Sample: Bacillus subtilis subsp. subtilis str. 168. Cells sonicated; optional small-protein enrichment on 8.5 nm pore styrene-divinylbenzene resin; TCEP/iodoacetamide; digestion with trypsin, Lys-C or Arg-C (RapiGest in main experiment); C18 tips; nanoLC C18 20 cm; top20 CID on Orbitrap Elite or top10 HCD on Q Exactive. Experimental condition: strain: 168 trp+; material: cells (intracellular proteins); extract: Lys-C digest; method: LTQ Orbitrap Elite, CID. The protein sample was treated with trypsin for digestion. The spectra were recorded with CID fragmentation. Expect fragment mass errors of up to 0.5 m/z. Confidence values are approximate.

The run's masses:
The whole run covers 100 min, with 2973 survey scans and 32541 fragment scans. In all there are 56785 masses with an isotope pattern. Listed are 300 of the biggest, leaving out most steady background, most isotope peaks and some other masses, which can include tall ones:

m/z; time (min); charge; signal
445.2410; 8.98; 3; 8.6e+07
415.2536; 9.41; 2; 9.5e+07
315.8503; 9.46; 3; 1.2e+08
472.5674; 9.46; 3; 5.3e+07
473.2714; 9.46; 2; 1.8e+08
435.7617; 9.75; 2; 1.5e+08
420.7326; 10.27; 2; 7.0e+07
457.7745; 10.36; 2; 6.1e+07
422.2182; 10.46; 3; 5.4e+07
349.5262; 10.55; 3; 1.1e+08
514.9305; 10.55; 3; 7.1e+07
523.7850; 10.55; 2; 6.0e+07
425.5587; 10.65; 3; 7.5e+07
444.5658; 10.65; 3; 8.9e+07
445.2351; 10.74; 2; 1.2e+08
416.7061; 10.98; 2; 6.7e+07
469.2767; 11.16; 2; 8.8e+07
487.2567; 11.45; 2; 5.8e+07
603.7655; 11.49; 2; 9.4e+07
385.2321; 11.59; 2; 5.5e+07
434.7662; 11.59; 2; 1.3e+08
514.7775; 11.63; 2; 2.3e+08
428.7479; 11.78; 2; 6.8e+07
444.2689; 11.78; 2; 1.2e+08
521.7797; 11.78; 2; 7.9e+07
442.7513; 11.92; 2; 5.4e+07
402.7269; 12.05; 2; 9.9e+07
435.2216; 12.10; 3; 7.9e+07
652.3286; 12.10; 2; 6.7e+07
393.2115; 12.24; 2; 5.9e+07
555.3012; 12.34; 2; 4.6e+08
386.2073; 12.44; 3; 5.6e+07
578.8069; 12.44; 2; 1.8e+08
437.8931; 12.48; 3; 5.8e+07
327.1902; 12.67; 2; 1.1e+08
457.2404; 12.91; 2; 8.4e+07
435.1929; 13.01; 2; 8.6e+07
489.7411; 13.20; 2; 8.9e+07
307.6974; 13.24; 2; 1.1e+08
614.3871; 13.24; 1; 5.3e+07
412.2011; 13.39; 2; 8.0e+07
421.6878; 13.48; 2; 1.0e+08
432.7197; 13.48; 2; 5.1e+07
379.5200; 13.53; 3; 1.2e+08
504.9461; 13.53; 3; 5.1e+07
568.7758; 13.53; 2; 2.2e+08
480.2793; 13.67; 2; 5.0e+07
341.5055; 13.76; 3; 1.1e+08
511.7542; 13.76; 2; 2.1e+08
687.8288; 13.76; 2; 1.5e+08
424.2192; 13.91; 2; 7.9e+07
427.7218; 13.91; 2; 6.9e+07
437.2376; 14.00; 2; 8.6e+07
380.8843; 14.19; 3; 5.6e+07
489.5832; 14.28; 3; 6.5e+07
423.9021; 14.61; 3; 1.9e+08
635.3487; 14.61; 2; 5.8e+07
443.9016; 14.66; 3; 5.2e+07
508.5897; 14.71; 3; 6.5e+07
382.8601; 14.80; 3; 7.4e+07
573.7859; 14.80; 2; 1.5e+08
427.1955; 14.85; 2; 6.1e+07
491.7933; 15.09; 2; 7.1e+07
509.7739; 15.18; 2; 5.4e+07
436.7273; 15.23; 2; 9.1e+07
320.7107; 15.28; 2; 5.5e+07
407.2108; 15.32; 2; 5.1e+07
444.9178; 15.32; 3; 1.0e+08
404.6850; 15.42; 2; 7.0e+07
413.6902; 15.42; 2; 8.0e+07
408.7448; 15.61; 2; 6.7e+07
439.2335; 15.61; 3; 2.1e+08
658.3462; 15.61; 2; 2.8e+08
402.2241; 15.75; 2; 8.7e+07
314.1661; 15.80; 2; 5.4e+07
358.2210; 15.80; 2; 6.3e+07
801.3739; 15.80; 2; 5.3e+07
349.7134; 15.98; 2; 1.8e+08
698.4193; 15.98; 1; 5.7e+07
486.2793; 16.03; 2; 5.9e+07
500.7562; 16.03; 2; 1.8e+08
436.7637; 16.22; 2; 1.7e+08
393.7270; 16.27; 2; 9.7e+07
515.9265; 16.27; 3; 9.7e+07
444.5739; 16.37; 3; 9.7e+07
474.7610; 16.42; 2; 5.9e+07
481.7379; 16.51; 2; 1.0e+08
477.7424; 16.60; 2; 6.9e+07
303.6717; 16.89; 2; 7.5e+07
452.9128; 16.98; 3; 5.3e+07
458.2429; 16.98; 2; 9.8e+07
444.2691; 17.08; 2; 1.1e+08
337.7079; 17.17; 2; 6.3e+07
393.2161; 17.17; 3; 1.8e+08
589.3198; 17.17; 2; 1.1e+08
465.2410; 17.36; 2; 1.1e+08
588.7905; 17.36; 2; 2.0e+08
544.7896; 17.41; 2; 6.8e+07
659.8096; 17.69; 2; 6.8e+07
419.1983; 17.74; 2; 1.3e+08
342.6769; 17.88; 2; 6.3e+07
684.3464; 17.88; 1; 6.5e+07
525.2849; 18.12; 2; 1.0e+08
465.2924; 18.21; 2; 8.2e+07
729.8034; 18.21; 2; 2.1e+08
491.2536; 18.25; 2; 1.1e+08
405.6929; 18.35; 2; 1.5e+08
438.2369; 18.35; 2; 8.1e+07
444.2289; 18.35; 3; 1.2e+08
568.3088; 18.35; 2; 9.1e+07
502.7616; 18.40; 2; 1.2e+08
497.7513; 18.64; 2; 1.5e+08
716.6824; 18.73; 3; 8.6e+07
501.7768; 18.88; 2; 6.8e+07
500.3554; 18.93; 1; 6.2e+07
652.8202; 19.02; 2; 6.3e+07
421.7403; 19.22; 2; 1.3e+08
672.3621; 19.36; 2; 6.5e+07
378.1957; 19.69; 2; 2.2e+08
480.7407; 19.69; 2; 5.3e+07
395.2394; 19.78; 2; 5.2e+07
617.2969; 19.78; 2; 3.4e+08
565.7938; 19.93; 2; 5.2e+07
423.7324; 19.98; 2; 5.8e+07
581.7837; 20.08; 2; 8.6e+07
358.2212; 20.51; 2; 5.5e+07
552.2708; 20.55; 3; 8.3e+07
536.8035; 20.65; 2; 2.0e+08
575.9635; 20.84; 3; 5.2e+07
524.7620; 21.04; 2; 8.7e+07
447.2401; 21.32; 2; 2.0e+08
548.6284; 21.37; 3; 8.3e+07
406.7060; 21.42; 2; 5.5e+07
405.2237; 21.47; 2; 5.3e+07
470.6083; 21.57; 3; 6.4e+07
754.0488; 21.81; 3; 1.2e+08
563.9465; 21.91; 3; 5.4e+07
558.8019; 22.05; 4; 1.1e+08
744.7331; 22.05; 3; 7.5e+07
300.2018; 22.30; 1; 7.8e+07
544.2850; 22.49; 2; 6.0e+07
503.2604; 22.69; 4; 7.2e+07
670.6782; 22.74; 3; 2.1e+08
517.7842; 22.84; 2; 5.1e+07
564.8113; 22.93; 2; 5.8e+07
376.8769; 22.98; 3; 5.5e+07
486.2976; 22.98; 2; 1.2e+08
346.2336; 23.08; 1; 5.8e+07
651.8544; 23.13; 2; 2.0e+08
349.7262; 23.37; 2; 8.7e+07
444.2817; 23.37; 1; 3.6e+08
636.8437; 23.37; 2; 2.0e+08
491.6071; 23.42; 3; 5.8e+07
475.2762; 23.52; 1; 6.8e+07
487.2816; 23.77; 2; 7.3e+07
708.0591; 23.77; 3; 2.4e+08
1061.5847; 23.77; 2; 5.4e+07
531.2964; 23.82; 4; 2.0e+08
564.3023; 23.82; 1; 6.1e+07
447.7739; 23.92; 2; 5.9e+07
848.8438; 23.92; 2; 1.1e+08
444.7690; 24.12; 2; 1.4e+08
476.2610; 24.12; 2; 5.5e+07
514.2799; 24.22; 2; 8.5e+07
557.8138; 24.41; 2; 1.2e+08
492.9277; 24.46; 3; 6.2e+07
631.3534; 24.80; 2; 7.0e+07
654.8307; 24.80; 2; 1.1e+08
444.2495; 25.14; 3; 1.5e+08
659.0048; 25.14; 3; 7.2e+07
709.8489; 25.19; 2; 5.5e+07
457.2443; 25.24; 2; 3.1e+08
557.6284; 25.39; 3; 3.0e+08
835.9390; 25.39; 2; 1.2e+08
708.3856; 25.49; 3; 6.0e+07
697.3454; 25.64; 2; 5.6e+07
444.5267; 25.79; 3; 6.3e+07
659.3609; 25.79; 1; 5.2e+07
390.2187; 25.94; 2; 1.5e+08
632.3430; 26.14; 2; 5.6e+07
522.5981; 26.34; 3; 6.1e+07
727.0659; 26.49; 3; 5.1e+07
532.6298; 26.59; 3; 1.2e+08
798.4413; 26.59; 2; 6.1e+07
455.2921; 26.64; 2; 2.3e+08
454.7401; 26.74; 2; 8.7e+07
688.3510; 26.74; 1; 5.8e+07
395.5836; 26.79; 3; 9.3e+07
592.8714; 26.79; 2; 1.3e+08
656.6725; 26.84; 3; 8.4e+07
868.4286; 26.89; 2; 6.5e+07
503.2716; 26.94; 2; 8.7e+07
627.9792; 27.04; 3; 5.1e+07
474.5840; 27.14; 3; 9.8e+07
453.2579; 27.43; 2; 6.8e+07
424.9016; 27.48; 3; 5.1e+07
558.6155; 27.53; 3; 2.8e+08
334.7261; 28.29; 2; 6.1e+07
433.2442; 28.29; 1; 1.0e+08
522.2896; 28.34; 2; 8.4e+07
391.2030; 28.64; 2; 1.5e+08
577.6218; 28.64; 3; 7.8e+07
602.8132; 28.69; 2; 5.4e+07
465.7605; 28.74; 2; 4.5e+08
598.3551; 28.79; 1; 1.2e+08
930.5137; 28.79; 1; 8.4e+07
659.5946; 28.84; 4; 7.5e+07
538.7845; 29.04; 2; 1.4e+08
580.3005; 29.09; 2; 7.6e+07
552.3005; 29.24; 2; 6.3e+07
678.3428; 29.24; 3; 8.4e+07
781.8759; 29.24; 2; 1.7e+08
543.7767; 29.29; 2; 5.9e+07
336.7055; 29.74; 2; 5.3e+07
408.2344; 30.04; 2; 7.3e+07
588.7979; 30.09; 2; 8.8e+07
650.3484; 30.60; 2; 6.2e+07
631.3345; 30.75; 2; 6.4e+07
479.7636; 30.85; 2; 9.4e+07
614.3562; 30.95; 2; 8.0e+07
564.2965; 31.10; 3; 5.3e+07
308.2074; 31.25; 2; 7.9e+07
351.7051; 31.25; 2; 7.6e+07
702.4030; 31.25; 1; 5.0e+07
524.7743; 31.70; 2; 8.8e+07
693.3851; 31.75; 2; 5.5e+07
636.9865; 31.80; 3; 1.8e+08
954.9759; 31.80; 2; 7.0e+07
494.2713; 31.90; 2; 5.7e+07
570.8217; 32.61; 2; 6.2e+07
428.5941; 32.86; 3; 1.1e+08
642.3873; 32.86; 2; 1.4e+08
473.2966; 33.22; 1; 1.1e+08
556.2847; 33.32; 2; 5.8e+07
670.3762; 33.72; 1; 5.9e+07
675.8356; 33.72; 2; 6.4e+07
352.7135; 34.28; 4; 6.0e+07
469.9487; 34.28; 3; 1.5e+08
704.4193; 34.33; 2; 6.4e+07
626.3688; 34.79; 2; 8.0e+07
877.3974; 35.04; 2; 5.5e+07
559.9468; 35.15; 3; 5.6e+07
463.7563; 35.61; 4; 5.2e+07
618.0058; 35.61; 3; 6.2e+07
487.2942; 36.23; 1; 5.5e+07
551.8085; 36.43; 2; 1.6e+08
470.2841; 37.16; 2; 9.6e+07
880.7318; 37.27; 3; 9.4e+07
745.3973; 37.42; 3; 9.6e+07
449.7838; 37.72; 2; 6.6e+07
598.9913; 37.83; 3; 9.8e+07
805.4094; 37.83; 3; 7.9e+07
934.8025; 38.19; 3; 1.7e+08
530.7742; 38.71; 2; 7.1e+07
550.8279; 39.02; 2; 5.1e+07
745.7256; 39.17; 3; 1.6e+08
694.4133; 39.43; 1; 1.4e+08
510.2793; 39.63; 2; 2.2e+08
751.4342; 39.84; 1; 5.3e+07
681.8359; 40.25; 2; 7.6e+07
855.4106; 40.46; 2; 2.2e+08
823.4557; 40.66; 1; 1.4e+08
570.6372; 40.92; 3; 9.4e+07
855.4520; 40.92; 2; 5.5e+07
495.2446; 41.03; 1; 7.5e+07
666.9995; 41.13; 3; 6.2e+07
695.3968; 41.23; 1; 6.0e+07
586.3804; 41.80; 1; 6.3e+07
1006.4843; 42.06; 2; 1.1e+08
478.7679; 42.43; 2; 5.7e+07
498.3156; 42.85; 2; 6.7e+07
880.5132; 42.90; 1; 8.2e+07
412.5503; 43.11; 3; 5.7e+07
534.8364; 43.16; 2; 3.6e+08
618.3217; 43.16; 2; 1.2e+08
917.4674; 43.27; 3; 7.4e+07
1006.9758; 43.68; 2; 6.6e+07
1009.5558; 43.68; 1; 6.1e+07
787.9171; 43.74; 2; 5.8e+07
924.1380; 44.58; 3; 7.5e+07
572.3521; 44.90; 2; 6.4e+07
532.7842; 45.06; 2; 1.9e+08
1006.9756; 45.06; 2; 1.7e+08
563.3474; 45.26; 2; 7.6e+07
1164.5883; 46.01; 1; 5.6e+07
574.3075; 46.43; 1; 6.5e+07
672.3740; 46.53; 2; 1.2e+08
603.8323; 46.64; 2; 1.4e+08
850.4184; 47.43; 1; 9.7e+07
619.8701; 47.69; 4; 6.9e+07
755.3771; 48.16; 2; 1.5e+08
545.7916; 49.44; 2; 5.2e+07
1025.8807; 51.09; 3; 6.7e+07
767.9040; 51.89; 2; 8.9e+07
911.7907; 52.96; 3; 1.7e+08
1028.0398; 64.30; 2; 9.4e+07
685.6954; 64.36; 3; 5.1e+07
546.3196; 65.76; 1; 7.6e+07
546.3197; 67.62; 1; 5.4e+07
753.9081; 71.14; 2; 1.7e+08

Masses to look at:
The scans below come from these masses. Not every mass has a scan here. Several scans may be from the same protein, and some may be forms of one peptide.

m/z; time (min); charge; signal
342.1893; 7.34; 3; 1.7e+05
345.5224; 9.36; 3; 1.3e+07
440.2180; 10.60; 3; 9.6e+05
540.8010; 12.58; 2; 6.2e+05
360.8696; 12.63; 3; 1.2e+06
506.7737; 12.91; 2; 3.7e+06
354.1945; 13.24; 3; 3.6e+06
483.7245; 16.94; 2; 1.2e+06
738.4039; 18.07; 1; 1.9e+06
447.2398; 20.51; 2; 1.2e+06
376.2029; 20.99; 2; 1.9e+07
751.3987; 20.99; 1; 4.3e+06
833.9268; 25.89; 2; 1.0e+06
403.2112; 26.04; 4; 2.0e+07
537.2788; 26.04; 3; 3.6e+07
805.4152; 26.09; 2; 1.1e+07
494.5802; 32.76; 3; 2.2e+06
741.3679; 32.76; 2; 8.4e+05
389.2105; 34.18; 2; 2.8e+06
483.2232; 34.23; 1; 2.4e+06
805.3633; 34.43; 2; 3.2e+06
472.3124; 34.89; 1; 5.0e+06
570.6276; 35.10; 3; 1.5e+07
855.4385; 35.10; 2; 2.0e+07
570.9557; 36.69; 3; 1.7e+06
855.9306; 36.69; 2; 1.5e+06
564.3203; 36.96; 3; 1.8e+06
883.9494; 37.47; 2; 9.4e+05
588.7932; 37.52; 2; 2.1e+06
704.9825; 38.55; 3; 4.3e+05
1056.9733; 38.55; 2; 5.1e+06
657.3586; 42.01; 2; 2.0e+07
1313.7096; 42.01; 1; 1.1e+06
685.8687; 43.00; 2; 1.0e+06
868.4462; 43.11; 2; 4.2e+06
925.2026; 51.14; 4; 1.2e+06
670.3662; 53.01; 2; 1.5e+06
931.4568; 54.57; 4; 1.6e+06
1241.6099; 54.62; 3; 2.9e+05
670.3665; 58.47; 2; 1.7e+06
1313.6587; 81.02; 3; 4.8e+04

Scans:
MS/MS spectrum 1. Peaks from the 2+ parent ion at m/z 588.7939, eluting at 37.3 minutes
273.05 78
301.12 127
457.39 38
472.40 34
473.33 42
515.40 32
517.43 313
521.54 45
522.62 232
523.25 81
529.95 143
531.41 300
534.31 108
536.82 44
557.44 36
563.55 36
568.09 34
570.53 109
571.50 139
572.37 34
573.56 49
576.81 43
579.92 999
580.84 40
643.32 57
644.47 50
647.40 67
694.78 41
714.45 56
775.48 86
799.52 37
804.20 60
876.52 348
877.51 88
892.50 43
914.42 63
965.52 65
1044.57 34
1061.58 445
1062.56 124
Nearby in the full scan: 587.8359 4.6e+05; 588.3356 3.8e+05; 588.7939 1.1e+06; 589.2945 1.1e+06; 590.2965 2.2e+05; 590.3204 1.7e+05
Interpreted peaks:
y4: 534.31
y5: 647.40
y6: 775.48
y7: 876.52
y8: 1062.56
b2: 301.12
b5: 643.32
b6: 799.52
b7: 914.42
b8: 1061.58
b8++: 531.41
prec-H2O++: 579.92
y7 13C: 877.51
Best hit: NWTQIRDFP (near certain)

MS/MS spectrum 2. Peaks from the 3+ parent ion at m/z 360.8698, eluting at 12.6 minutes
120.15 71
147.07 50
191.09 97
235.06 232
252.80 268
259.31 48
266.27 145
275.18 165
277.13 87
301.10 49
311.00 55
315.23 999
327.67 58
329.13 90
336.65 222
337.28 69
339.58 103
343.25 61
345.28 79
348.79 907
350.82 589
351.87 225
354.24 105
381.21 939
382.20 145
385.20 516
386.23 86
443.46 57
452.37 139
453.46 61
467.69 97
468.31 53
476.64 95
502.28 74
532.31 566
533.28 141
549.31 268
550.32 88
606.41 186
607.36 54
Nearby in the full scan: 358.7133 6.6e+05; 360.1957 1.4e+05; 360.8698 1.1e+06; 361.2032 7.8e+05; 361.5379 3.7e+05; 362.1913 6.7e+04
Interpreted peaks:
y1: 147.07
y3: 381.21
y3++: 191.09
y4: 452.37
y5: 549.31
y5++: 275.18
y6++: 348.79
b3: 385.20
b4: 532.31
b5++: 315.23
b6++: 350.82
b8++: 467.69
imm F: 120.15
y3 13C: 382.20
b3 13C: 386.23
b4 13C: 533.28
y5 13C: 550.32
Best hit: IRDFPAPHK (near certain)

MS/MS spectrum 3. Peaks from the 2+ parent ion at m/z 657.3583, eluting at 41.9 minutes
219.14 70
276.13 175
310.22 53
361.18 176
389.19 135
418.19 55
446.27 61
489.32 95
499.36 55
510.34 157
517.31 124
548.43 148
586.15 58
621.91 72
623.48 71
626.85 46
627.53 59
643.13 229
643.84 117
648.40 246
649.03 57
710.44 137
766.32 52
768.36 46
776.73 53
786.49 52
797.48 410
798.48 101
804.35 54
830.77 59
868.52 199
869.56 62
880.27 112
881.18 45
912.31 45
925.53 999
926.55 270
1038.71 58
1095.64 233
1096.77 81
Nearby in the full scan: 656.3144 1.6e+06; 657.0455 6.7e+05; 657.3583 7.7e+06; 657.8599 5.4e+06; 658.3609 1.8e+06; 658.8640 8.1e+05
Interpreted peaks:
y2: 310.22
y4: 510.34
y5: 623.48
y6: 710.44
y7: 797.48
y8: 868.52
y9: 925.53
y10: 1038.71
y11: 1095.64
y11++: 548.43
y12++: 621.91
b2: 219.14
b3: 276.13
b4: 389.19
b5: 446.27
b6: 517.31
b9: 804.35
b6-H2O: 499.36
b9-H2O: 786.49
a4: 361.18
a5: 418.19
a6: 489.32
prec-H2O++: 648.40
y7 13C: 798.48
y8 13C: 869.56
y9 13C: 926.55
y11 13C: 1096.77
Best hit: AFGLGASSLSLYK (near certain)

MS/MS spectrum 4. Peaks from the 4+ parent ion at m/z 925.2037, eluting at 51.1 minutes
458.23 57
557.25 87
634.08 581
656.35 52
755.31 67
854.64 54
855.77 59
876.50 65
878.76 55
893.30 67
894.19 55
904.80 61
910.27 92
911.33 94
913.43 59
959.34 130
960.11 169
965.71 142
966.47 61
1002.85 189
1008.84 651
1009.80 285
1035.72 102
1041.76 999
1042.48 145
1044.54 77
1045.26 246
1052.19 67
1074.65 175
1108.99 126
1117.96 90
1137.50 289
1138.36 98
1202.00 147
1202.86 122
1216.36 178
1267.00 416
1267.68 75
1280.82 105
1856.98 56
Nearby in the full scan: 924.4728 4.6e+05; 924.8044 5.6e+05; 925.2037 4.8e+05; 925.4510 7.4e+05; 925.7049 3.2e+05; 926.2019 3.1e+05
Interpreted peaks:
y12: 1267.00
y12++: 634.08
y19++: 1052.19
y20++: 1108.99
y23+++: 855.77
y26+++: 965.71
y27+++: 1008.84
y28+++: 1041.76
y29+++: 1074.65
y30+++: 1117.96
b15++: 854.64
b21++: 1216.36
b28+++: 1045.26
y28-H2O+++: 1035.72
b4-H2O: 458.23
b5-H2O: 557.25
b6-H2O: 656.35
a8: 876.50
y27-H2O+++ or y27-NH3+++: 1002.85
Best hit: EGC[+57.0215]EVVETDLGEYILQIDDHDPPSHIVAPALHK picked at isotope +1 (very likely)

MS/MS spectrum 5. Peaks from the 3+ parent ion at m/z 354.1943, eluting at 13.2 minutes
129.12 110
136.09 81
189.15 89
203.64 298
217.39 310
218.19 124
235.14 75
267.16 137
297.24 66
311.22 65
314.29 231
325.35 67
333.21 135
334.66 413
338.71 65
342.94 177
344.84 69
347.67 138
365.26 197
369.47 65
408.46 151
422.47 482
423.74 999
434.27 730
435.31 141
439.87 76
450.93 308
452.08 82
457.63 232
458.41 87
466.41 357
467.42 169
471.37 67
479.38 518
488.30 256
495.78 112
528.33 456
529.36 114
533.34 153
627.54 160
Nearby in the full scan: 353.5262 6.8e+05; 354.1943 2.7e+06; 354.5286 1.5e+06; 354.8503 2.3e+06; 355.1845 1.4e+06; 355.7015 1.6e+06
Interpreted peaks:
y3: 365.26
y4: 528.33
y5: 627.54
y5++: 314.29
y8++: 439.87
b3: 297.24
b4: 434.27
b5: 533.34
b5++: 267.16
b7++: 422.47
y1-H2O: 129.12
imm Y: 136.09
b4 13C: 435.31
y4 13C: 529.36
Best hit: [+26.0157]-RGGHVYFAK (very likely)

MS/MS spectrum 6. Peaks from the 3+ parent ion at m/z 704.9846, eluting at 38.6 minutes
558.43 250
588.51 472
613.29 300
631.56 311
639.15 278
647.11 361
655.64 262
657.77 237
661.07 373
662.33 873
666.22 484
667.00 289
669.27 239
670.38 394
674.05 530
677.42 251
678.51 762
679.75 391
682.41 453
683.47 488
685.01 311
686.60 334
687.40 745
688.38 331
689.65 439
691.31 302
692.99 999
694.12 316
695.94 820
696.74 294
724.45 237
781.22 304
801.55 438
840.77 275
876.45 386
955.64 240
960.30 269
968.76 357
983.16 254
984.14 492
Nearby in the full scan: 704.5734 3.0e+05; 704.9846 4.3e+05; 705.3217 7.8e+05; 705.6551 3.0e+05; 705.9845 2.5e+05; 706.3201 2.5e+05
Interpreted peaks:
y12++: 683.47
b12++: 662.33
b18++: 984.14
Best hit: ELPYASSLC[+57.0215]AAC[+57.0215]SEAC[+57.0215]PVK (toss-up)

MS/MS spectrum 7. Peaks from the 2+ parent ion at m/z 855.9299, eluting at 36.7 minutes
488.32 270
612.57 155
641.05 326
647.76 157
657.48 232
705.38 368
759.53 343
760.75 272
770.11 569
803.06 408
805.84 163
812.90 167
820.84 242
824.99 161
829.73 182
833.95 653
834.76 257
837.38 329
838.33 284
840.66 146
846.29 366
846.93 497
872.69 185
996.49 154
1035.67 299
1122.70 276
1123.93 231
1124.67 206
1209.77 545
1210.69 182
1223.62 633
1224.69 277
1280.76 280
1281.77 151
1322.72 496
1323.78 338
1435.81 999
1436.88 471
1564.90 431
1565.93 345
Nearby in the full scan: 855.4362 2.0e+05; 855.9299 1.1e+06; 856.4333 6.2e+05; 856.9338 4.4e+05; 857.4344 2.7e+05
Interpreted peaks:
y4: 488.32
y6: 759.53
y7: 872.69
y8: 1035.67
y9: 1122.70
y10: 1209.77
y11: 1280.76
y11++: 641.05
y12++: 705.38
y13++: 770.11
b11: 1223.62
b11++: 612.57
b12: 1322.72
b13: 1435.81
b14: 1564.90
prec-H2O++: 846.93
y10 13C: 1210.69
b11 13C: 1224.69
y11 13C: 1281.77
b12 13C: 1323.78
b13 13C: 1436.88
b14 13C: 1565.93
Best hit: TAEEASSYIRDVIQ[+0.9840]K (near certain)

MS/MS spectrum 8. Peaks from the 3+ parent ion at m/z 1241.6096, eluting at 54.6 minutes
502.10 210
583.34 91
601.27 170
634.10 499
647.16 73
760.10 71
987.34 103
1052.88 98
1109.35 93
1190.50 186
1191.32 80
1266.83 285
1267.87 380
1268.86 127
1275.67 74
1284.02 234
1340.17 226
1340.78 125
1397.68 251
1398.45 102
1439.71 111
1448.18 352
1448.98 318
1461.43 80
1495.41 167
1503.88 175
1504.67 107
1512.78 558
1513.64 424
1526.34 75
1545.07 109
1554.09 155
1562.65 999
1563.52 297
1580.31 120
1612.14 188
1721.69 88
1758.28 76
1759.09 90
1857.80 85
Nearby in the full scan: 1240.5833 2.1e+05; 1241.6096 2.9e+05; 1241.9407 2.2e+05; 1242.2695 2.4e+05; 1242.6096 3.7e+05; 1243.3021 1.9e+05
Interpreted peaks:
y12: 1266.83
y12++: 634.10
y14++: 760.10
y21++: 1190.50
y24++: 1340.17
y25++: 1397.68
y26++: 1448.18
b4: 502.10
b5: 601.27
b5-H2O: 583.34
Best hit: [+26.0157]-EGC[+57.0215]EVVETDLGEYILQIDDHDPPSHIVAPALHK (long shot)

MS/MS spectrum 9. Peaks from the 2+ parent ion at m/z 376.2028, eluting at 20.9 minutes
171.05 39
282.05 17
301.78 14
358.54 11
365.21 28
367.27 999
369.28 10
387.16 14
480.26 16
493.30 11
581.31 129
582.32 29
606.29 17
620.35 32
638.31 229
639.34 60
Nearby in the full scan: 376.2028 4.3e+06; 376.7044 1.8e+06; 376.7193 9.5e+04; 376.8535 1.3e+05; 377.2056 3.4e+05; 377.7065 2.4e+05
Interpreted peaks:
y3: 365.21
y5: 581.31
y6: 638.31
b2: 171.05
b4: 387.16
y6-H2O: 620.35
prec-H2O++: 367.27
y5 13C: 582.32
y6 13C: 639.34
Best hit: IGTDAFK (near certain)

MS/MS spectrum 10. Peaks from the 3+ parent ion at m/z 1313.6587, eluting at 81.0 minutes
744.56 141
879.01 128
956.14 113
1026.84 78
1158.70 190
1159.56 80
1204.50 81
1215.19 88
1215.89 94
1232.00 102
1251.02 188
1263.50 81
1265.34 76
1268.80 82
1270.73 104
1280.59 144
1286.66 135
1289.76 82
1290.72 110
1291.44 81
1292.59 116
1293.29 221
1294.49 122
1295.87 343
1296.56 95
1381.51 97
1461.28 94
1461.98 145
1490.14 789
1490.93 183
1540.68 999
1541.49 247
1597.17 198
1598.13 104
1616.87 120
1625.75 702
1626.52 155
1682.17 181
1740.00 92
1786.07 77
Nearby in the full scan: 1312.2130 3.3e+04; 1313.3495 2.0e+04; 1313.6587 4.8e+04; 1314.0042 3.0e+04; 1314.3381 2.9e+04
Interpreted peaks:
y17: 1786.07
y23++: 1158.70
y24++: 1215.19
y25++: 1251.02
y28++: 1461.98
y29++: 1490.14
y30++: 1540.68
y31++: 1597.17
y32++: 1625.75
y34++: 1740.00
b12: 1292.59
b18++: 956.14
y32-H2O++: 1616.87
b25-H2O++: 1268.80
Best hit: FLEADIGITGC[+57.0215]N[+0.9840]FAIADTGSVSLVTNEGN[+0.9840]GRLVSTLPK (toss-up); FLEADIGITGC[+57.0215]N[+0.9840]FAIADTGSVSLVTN[+0.9840]EGNGRLVSTLPK (long shot); FLEADIGITGC[+57.0215]NFAIADTGSVSLVTN[+0.9840]EGN[+0.9840]GRLVSTLPK (long shot)

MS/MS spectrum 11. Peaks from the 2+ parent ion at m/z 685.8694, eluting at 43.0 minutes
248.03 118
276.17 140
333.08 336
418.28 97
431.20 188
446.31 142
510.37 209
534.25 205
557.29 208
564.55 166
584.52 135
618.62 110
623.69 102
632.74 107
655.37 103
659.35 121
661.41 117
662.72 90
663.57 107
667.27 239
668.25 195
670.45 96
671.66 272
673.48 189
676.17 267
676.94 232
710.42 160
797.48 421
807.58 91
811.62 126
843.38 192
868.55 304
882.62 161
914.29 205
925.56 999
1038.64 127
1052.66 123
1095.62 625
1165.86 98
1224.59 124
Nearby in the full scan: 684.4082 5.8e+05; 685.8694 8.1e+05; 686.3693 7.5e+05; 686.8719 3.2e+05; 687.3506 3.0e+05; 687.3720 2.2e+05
Compared with scan 3, this peptide measures about 57.02 Da heavier. Shared peaks include that scan's y4, y6, y7, y8, y9, y10 and y11. Shifted by that mass: scan 3's b2 to 276.17, b3 to 333.08, b4 to 446.31.
Interpreted peaks:
y4: 510.37
y6: 710.42
y7: 797.48
y8: 868.55
y9: 925.56
y10: 1038.64
y11: 1095.62
b2: 276.17
b3: 333.08
b4: 446.31
b7: 661.41
b12: 1224.59
a4: 418.28
Best hit: [+57.0215]-AFGLGASSLSLYK (toss-up)

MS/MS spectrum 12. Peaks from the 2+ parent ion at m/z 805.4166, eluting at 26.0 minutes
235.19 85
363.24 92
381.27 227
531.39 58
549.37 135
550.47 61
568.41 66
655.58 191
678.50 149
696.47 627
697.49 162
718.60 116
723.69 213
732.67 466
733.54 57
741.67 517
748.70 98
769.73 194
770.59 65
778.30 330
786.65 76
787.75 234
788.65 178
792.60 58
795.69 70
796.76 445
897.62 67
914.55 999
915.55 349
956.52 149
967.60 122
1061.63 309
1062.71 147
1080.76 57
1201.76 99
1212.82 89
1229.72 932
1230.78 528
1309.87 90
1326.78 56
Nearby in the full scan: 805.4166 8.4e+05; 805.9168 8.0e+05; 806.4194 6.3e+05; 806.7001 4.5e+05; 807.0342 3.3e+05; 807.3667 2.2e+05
Relative to scan 1, the neutral mass is about 433.25 Da heavier. Recurring here: that scan's b7 and b8. Shifted by that mass: that scan's y4 to 967.60 (y8 here), y5 to 1080.76 (y9 here), y7 to 1309.87 (y11 here).
Interpreted peaks:
y3: 381.27
y5: 549.37
y6: 696.47
y8: 967.60
y9: 1080.76
y11: 1309.87
y11++: 655.58
y12++: 748.70
b7: 914.55
b8: 1061.63
b10: 1229.72
b11: 1326.78
b12++: 732.67
y3-H2O: 363.24
y6-H2O: 678.50
b7-NH3: 897.62
a10: 1201.76
prec-H2O++: 796.76
y5 13C: 550.47
y6 13C: 697.49
b7 13C: 915.55
b8 13C: 1062.71
b10 13C: 1230.78
Best hit: NWTQIRDFPAPHK (near certain)

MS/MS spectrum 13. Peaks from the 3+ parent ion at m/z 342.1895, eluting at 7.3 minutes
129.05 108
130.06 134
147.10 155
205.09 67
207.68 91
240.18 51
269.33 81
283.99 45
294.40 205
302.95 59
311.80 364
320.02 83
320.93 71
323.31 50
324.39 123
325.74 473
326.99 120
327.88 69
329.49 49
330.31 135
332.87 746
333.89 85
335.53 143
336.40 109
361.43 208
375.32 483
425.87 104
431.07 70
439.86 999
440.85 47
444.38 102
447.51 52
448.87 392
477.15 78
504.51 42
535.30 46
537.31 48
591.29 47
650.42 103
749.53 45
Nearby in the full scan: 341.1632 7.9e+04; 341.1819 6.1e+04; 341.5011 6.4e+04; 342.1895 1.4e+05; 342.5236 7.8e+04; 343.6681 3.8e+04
Interpreted peaks:
y1: 147.10
y3: 375.32
y7++: 444.38
b2: 294.40
b4: 537.31
b4++: 269.33
b5: 650.42
b5++: 325.74
b6: 749.53
b7++: 439.86
y1-H2O: 129.05
y1-NH3: 130.06
Best hit: HRQ[+0.9840]NIVEK (toss-up); HRQN[+0.9840]IVEK (toss-up)

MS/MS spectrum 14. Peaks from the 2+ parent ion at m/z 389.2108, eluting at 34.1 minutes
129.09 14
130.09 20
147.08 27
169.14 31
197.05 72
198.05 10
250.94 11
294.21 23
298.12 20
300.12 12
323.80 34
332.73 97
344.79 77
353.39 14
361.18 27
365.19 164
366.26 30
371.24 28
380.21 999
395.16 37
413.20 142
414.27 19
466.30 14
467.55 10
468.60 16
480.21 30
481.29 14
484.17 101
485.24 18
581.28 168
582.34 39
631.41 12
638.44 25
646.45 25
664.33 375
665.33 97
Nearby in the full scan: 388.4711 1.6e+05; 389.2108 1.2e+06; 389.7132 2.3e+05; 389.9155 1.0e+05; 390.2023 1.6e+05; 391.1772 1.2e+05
Interpreted peaks:
y1: 147.08
y2: 294.21
y3: 365.19
y4: 480.21
y5: 581.28
b2: 197.05
b4: 413.20
b5: 484.17
b4-H2O: 395.16
a2: 169.14
prec-H2O++: 380.21
y3 13C: 366.26
b4 13C: 414.27
b5 13C: 485.24
y5 13C: 582.34
Best hit: [+26.0157]-IGTDAFK (toss-up)

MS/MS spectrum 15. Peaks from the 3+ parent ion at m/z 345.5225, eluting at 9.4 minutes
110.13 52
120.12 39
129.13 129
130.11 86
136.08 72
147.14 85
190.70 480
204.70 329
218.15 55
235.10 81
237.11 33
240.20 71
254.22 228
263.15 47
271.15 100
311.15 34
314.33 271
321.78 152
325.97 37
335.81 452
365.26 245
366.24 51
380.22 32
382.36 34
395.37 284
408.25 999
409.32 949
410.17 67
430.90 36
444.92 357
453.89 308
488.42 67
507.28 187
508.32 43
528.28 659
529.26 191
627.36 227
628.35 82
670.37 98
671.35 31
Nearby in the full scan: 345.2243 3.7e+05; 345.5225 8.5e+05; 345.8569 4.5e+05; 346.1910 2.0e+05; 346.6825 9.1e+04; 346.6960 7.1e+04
Relative to scan 5, this peptide measures about 26.02 Da lighter. Recurring here: scan 5's y3, y4, y5 and y5++. Moved by the same mass: scan 5's b3 to 271.15, b4 to 408.25, b5 to 507.28.
Interpreted peaks:
y1: 147.14
y2: 218.15
y3: 365.26
y4: 528.28
y5: 627.36
y5++: 314.33
b3: 271.15
b4: 408.25
b4++: 204.70
b5: 507.28
b6: 670.37
b6++: 335.81
b8++: 444.92
a1 or y1-H2O: 129.13
b5++ or b3-NH3: 254.22
imm H: 110.13
imm F: 120.12
imm Y: 136.08
y3 13C: 366.24
b5 13C: 508.32
y4 13C: 529.26
y5 13C: 628.35
b6 13C: 671.35
Best hit: RGGHVYFAK (near certain)

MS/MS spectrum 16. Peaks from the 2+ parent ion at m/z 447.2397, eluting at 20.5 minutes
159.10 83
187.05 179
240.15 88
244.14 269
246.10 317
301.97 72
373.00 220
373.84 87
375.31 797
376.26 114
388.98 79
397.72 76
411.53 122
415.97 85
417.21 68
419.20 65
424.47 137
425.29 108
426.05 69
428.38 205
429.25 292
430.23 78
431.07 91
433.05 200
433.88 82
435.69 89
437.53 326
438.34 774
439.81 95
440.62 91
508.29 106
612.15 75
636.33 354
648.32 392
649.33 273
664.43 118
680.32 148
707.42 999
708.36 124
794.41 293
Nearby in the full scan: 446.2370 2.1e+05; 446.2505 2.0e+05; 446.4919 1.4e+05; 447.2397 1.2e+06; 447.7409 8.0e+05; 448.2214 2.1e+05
Interpreted peaks:
y2: 246.10
y4: 508.29
y6: 636.33
y7: 707.42
y8: 794.41
y8++: 397.72
b2: 187.05
b7: 648.32
y3-H2O: 375.31
b3-H2O: 240.15
a2: 159.10
prec-H2O++: 438.34
y7 13C: 708.36
Best hit: VSAGADFVK (near certain)

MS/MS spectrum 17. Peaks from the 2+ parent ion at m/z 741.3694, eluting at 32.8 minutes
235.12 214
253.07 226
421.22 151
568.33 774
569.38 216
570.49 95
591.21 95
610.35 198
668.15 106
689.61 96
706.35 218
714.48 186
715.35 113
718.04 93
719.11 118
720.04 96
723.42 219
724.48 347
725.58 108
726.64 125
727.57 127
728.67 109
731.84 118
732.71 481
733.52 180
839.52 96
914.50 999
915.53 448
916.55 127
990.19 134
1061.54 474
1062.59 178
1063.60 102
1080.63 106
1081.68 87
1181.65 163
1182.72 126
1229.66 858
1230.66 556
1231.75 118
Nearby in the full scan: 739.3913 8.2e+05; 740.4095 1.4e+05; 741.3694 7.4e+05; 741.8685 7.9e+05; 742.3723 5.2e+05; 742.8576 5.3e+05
Compared with scan 12, this peptide measures about 128.09 Da lighter. Recurring here: scan 12's b7, b8 and b10. Shifted by that mass: scan 12's y3 to 253.07 (y2 here), y5 to 421.22 (y4 here), y6 to 568.33 (y5 here), y8 to 839.52 (y7 here), y11 to 1181.65 (y10 here).
Interpreted peaks:
y2: 253.07
y4: 421.22
y5: 568.33
y7: 839.52
y9: 1080.63
y10: 1181.65
b7: 914.50
b8: 1061.54
b10: 1229.66
y2-H2O: 235.12
prec-H2O++: 732.71
y5 13C: 569.38
b7 13C: 915.53
y9 13C: 1081.68
y10 13C: 1182.72
b10 13C: 1230.66
Best hit: NWTQIRDFPAPH (near certain)

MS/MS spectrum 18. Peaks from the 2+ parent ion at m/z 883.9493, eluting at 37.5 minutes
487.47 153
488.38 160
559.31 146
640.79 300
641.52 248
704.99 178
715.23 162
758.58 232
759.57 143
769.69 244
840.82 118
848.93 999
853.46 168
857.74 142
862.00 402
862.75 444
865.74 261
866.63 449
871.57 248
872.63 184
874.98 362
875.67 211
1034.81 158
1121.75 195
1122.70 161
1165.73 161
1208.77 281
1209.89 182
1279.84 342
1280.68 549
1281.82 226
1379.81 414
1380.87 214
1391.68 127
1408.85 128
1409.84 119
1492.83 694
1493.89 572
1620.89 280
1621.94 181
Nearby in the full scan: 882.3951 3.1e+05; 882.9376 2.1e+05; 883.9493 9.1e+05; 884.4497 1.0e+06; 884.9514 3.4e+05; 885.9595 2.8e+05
Against scan 7, the neutral mass is about 56.04 Da heavier. Shared peaks include that scan's y12++ and y13++. Shifted by that mass: that scan's b14 to 1620.89.
Interpreted peaks:
y4: 487.47
y6: 758.58
y7: 871.57
y8: 1034.81
y9: 1121.75
y10: 1208.77
y11: 1279.84
y12: 1408.85
y12++: 704.99
y13++: 769.69
b4: 488.38
b5: 559.31
b10: 1165.73
b11: 1280.68
b12: 1379.81
b13: 1492.83
b14: 1620.89
y11++ or b11++: 640.79
prec-H2O++: 874.98
y6 13C: 759.57
y9 13C: 1122.70
y10 13C: 1209.89
b11 13C: 1281.82
b12 13C: 1380.87
y12 13C: 1409.84
b13 13C: 1493.89
b14 13C: 1621.94
Best hit: [+57.0215]-TAEEASSYIRDVIQK (likely)

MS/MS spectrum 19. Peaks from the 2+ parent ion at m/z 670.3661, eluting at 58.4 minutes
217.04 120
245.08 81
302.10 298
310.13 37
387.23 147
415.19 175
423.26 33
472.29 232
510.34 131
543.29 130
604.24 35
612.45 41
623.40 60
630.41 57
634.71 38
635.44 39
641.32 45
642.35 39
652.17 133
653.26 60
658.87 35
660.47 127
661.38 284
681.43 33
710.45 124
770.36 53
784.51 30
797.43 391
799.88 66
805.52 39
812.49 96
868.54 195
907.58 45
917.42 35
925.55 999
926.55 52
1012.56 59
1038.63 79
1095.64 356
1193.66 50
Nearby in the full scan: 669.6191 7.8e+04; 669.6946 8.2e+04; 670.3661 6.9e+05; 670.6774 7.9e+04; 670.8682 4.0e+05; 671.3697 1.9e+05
Compared with scan 3, the neutral mass is about 26.02 Da heavier. The peaks in common include that scan's y4, y5, y6, y7, y8, y9, y10 and y11. Moved by the same mass: that scan's b2 to 245.08, b3 to 302.10, b4 to 415.19, b5 to 472.29, b6 to 543.29.
Interpreted peaks:
y2: 310.13
y3: 423.26
y4: 510.34
y5: 623.40
y6: 710.45
y7: 797.43
y8: 868.54
y9: 925.55
y10: 1038.63
y11: 1095.64
b2: 245.08
b3: 302.10
b4: 415.19
b5: 472.29
b6: 543.29
b7: 630.41
b10: 917.42
b12: 1193.66
y9-H2O: 907.58
b7-H2O: 612.45
b9-H2O: 812.49
b11-H2O: 1012.56
a2: 217.04
a4: 387.23
prec-H2O++: 661.38
y9 13C: 926.55
Best hit: [+26.0157]-AFGLGASSLSLYK (likely)

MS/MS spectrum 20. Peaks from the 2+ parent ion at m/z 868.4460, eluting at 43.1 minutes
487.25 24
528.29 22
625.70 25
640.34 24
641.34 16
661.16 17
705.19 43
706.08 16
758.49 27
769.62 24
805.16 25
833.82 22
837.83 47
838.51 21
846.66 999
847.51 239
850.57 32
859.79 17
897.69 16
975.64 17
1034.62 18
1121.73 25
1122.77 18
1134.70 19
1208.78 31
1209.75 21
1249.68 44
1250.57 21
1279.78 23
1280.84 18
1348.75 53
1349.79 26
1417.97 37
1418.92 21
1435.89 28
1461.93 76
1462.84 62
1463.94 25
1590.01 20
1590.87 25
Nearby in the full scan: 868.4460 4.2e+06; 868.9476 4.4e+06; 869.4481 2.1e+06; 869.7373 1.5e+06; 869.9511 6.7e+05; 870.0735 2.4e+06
Interpreted peaks:
y6: 758.49
y9: 1121.73
y10: 1208.78
y11: 1279.78
y11++: 640.34
y12++: 705.19
y13++: 769.62
y14++: 805.16
b5: 528.29
b10: 1134.70
b11: 1249.68
b12: 1348.75
b13: 1461.93
y14-H2O: 1590.87
y9 13C: 1122.77
y10 13C: 1209.75
b11 13C: 1250.57
y11 13C: 1280.84
b12 13C: 1349.79
b13 13C: 1462.84
Best hit: [+26.0157]-TAEEASSYIRDVIQK (very likely)

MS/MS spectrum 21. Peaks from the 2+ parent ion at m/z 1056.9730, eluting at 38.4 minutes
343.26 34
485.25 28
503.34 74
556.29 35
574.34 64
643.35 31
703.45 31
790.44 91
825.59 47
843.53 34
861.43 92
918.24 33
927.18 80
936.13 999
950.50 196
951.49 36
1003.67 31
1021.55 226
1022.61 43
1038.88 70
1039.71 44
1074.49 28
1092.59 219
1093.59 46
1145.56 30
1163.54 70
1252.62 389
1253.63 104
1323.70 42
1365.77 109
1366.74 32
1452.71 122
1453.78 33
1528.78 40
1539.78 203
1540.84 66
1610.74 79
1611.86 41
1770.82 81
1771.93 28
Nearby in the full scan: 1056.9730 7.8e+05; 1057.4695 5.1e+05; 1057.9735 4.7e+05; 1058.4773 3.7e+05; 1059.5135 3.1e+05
Interpreted peaks:
y3: 343.26
y6: 703.45
y7: 790.44
y8: 950.50
y11: 1252.62
y12: 1365.77
y13: 1452.71
y14: 1539.78
y17++: 936.13
b8: 861.43
b11: 1163.54
b12: 1323.70
b16: 1770.82
y17-H2O++: 927.18
b6-H2O: 643.35
b8-H2O: 843.53
b11-H2O: 1145.56
y9 or b9: 1021.55
y10 or b10: 1092.59
y8 13C: 951.49
y11 13C: 1253.63
y12 13C: 1366.74
y13 13C: 1453.78
y14 13C: 1540.84
b16 13C: 1771.93
Best hit: ELPYASSLC[+57.0215]AAC[+57.0215]SEAC[+57.0215]PVK (near certain)

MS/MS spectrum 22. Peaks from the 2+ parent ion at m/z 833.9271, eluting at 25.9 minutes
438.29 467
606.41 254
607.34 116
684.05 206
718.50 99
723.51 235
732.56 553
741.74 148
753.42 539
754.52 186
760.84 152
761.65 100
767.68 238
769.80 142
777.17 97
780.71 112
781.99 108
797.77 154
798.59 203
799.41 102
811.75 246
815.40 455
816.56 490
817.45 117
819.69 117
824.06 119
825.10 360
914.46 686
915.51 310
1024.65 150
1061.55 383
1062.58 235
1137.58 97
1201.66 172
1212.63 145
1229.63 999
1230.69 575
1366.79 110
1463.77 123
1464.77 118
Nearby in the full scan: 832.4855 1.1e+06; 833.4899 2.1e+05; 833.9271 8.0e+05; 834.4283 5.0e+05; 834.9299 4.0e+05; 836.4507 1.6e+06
Relative to scan 12, the neutral mass is about 57.02 Da heavier. Shared peaks include scan 12's b7, b8 and b10. Moved by the same mass: scan 12's y3 to 438.29, y5 to 606.41, y6 to 753.42, y8 to 1024.65, y9 to 1137.58.
Interpreted peaks:
y3: 438.29
y5: 606.41
y6: 753.42
y8: 1024.65
y9: 1137.58
y11: 1366.79
y11++: 684.05
y12++: 777.17
b7: 914.46
b8: 1061.55
b10: 1229.63
b10-NH3: 1212.63
a10: 1201.66
prec-H2O++: 825.10
y5 13C: 607.34
y6 13C: 754.52
b7 13C: 915.51
b8 13C: 1062.58
b10 13C: 1230.69
Best hit: NWTQIRDFPAPH[+57.0215]K (likely)

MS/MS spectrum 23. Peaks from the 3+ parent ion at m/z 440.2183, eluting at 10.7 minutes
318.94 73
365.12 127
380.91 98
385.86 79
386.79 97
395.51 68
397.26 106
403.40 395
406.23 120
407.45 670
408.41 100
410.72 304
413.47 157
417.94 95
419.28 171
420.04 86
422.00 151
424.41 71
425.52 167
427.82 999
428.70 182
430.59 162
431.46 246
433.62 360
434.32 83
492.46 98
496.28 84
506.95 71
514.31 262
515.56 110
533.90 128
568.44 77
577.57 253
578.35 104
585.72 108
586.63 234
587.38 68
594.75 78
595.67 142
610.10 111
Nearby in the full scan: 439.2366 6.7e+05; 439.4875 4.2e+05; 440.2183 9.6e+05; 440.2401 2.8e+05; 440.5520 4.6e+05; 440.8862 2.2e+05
Interpreted peaks:
y6++ or b6++: 403.40
b4-H2O or y4-H2O: 496.28
y4 or b4: 514.31
Best hit: ERLDYQHTEK (long shot)

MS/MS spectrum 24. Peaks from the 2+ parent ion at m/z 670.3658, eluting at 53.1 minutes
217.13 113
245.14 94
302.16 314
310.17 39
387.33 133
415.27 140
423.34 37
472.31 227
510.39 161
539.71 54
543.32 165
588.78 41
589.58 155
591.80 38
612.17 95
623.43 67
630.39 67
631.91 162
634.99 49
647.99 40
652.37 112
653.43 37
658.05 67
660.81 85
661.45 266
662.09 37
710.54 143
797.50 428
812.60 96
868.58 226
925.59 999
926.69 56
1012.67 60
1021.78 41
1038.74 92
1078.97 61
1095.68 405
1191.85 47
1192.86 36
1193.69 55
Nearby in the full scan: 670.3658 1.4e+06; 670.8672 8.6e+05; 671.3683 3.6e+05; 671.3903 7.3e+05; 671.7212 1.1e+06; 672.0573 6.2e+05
Relative to scan 3, the neutral mass is about 26.02 Da heavier. Shared peaks include scan 3's y4, y5, y6, y7, y8, y9, y10 and y11. Moved by the same mass: scan 3's b2 to 245.14, b3 to 302.16, b4 to 415.27, b5 to 472.31, b6 to 543.32.
Interpreted peaks:
y2: 310.17
y3: 423.34
y4: 510.39
y5: 623.43
y6: 710.54
y7: 797.50
y8: 868.58
y9: 925.59
y10: 1038.74
y11: 1095.68
b2: 245.14
b3: 302.16
b4: 415.27
b5: 472.31
b6: 543.32
b7: 630.39
b12: 1193.69
b9-H2O: 812.60
b11-H2O: 1012.67
a2: 217.13
a4: 387.33
prec-H2O++: 661.45
y9 13C: 926.69
Best hit: [+26.0157]-AFGLGASSLSLYK (likely)

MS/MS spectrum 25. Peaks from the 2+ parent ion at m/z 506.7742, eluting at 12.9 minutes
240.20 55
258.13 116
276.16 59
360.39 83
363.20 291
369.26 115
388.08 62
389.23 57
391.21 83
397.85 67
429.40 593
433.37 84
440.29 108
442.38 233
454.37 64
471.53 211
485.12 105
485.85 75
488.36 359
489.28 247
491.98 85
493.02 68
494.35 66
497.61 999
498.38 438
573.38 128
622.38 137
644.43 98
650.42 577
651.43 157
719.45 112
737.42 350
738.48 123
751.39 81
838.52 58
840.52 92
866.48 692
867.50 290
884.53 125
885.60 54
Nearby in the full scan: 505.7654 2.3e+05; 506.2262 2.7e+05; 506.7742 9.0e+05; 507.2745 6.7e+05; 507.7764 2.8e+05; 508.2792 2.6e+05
Interpreted peaks:
y2: 276.16
y3: 363.20
y5: 573.38
y6: 644.43
y8++: 429.40
b3: 369.26
b4: 440.29
b6: 650.42
b7: 737.42
b8: 866.48
y2-H2O: 258.13
y8-NH3: 840.52
b7-H2O: 719.45
a6: 622.38
a8: 838.52
prec-H2O++: 497.61
b6 13C: 651.43
b7 13C: 738.48
b8 13C: 867.50
Best hit: [+26.0157]-EGRAPISEK (likely)

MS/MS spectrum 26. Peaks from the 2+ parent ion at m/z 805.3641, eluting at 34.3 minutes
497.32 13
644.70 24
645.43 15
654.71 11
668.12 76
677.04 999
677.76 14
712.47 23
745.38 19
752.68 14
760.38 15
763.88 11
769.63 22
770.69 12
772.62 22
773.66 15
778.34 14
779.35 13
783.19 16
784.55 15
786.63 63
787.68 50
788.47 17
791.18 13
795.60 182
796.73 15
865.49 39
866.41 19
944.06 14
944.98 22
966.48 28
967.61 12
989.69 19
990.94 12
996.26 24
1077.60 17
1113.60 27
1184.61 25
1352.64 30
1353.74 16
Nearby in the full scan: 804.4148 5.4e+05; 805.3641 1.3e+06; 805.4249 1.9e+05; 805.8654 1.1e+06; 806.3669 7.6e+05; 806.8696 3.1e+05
Interpreted peaks:
y7: 865.49
y8: 966.48
y9: 1113.60
y10: 1184.61
y12: 1352.64
y12++: 677.04
y13++: 712.47
b7: 745.38
y7 13C: 866.41
y8 13C: 967.61
y12 13C: 1353.74
Best hit: WAPAAM[+15.9949]TPFTEDEK (near certain)

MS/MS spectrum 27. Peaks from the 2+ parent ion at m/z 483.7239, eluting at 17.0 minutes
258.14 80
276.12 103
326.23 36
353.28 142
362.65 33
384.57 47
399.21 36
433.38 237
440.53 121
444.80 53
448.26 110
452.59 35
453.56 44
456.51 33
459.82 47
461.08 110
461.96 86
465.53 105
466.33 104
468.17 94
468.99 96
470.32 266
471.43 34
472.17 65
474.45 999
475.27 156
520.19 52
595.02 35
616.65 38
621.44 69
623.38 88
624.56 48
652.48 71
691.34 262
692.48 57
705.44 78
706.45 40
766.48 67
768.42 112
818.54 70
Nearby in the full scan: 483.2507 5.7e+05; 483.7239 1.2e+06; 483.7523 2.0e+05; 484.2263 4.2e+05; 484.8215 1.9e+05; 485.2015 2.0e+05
Interpreted peaks:
y2: 276.12
y4: 520.19
y5: 621.44
y6: 768.42
y7++: 433.38
b6: 691.34
y2-H2O: 258.14
prec-H2O++: 474.45
b6 13C: 692.48
Best hit: TPFTEDEK (near certain)

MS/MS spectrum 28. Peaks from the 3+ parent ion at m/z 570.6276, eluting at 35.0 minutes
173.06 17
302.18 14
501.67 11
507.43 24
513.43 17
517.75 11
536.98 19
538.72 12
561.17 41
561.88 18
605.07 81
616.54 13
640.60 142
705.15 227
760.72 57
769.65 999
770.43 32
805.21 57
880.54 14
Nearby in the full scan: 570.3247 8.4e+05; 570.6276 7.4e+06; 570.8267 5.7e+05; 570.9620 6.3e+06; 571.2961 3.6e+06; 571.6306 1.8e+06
Compared with scan 7, this peptide measures about 0.98 Da lighter. The peaks in common include scan 7's y11++, y12++ and y13++.
Interpreted peaks:
y10++: 605.07
y11++: 640.60
y12++: 705.15
y13++: 769.65
y14++: 805.21
b2: 173.06
b3: 302.18
y13-H2O+++: 507.43
Best hit: TAEEASSYIRDVIQK (near certain)

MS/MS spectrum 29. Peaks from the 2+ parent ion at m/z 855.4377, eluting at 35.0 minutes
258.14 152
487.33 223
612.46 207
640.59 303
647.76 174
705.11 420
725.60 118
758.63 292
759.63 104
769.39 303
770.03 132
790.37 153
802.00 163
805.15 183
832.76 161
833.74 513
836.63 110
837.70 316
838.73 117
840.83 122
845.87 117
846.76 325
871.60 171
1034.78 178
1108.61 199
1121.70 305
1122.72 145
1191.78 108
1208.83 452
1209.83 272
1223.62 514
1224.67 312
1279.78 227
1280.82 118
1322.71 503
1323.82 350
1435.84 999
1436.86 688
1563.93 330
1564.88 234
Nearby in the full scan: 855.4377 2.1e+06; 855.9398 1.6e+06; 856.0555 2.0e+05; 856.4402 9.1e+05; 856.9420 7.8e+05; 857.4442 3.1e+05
Same neutral mass as scan 28, at another charge and at about the same time. Shared peaks include scan 28's y11++, y12++, y13++ and y14++.
Interpreted peaks:
y4: 487.33
y6: 758.63
y7: 871.60
y8: 1034.78
y9: 1121.70
y10: 1208.83
y11: 1279.78
y11++: 640.59
y12++: 705.11
y13++: 769.39
y14++: 805.15
b10: 1108.61
b11: 1223.62
b11++: 612.46
b12: 1322.71
b13: 1435.84
b14: 1563.93
y2-NH3: 258.14
y10-NH3: 1191.78
prec-H2O++: 846.76
y6 13C: 759.63
y9 13C: 1122.72
y10 13C: 1209.83
b11 13C: 1224.67
y11 13C: 1280.82
b12 13C: 1323.82
b13 13C: 1436.86
b14 13C: 1564.88
Best hit: TAEEASSYIRDVIQK (near certain)

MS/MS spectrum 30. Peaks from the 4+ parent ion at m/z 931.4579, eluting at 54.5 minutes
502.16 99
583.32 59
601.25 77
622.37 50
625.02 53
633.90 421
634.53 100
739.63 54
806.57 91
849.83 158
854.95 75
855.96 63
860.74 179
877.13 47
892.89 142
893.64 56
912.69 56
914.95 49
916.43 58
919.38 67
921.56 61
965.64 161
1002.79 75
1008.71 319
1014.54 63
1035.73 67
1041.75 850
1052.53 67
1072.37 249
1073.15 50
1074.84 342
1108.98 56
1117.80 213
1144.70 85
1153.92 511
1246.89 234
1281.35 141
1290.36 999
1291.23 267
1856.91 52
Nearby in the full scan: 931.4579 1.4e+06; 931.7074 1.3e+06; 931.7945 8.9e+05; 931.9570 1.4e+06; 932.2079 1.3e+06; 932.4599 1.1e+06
Interpreted peaks: -
Best hit: not identified

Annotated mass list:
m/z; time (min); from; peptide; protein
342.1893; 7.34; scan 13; HRQ[+0.9840]NIVEK (site uncertain); lutB
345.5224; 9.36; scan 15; RGGHVYFAK; lutB
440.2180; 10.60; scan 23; ERLDYQHTEK (only a guess); lutB, if the peptide is right
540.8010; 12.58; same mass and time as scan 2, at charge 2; IRDFPAPHK; lutB
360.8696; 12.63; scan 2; IRDFPAPHK; lutB
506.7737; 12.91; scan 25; [+26.0157]-EGRAPISEK (uncertain); lutB, if the peptide is right
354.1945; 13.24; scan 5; [+26.0157]-RGGHVYFAK; lutB
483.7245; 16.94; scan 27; TPFTEDEK; lutB
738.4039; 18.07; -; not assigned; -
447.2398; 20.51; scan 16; VSAGADFVK; deoC
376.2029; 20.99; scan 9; IGTDAFK; lutB
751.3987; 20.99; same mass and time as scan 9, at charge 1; IGTDAFK; lutB
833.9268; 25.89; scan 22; NWTQIRDFPAPH[+57.0215]K (uncertain); lutB, if the peptide is right
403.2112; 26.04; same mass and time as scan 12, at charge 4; NWTQIRDFPAPHK; lutB
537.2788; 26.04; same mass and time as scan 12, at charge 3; NWTQIRDFPAPHK; lutB
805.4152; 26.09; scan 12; NWTQIRDFPAPHK; lutB
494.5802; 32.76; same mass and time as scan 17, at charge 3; NWTQIRDFPAPH; lutB
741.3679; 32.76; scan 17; NWTQIRDFPAPH; lutB
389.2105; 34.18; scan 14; [+26.0157]-IGTDAFK (only a guess); lutB, if the peptide is right
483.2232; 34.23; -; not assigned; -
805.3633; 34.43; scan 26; WAPAAM[+15.9949]TPFTEDEK; lutB
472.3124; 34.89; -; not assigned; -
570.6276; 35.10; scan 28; TAEEASSYIRDVIQK; lutB
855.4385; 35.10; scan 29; TAEEASSYIRDVIQK; lutB
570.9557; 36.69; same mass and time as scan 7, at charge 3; TAEEASSYIRDVIQ[+0.9840]K; lutB
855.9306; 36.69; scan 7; TAEEASSYIRDVIQ[+0.9840]K; lutB
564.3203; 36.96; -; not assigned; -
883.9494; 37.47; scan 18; [+57.0215]-TAEEASSYIRDVIQK (uncertain); lutB, if the peptide is right
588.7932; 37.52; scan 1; NWTQIRDFP; lutB
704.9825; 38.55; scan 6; ELPYASSLC[+57.0215]AAC[+57.0215]SEAC[+57.0215]PVK (uncertain); lutB, if the peptide is right
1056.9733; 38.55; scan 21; ELPYASSLC[+57.0215]AAC[+57.0215]SEAC[+57.0215]PVK; lutB
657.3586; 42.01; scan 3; AFGLGASSLSLYK; lutB
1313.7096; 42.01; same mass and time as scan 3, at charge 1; AFGLGASSLSLYK; lutB
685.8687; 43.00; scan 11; [+57.0215]-AFGLGASSLSLYK (uncertain); lutB, if the peptide is right
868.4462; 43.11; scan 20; [+26.0157]-TAEEASSYIRDVIQK; lutB
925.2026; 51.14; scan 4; EGC[+57.0215]EVVETDLGEYILQIDDHDPPSHIVAPALHK picked at isotope +1; lutB
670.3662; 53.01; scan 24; [+26.0157]-AFGLGASSLSLYK (uncertain); lutB, if the peptide is right
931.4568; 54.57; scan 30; not assigned; -
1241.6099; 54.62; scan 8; [+26.0157]-EGC[+57.0215]EVVETDLGEYILQIDDHDPPSHIVAPALHK (only a guess); lutB, if the peptide is right
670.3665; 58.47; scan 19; [+26.0157]-AFGLGASSLSLYK (uncertain); lutB, if the peptide is right
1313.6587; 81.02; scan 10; FLEADIGITGC[+57.0215]N[+0.9840]FAIADTGSVSLVTNEGN[+0.9840]GRLVSTLPK (site uncertain); lutB

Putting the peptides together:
- Scans 1, 2, 3, 4, 5, 7, 9, 10, 12, 13, 15, 17, 20, 21, 26, 27, 28 and 29: 14 peptides of Lactate utilization protein B (lutB, O07021). These scans cover residues 5-11, 80-103, 129-161, 197-234, 358-376, 386-393, 407-419, 424-437 and 447-459 of its 479 residues. Scans 6, 8, 11, 14, 18, 19, 22, 23, 24 and 25 may belong here too.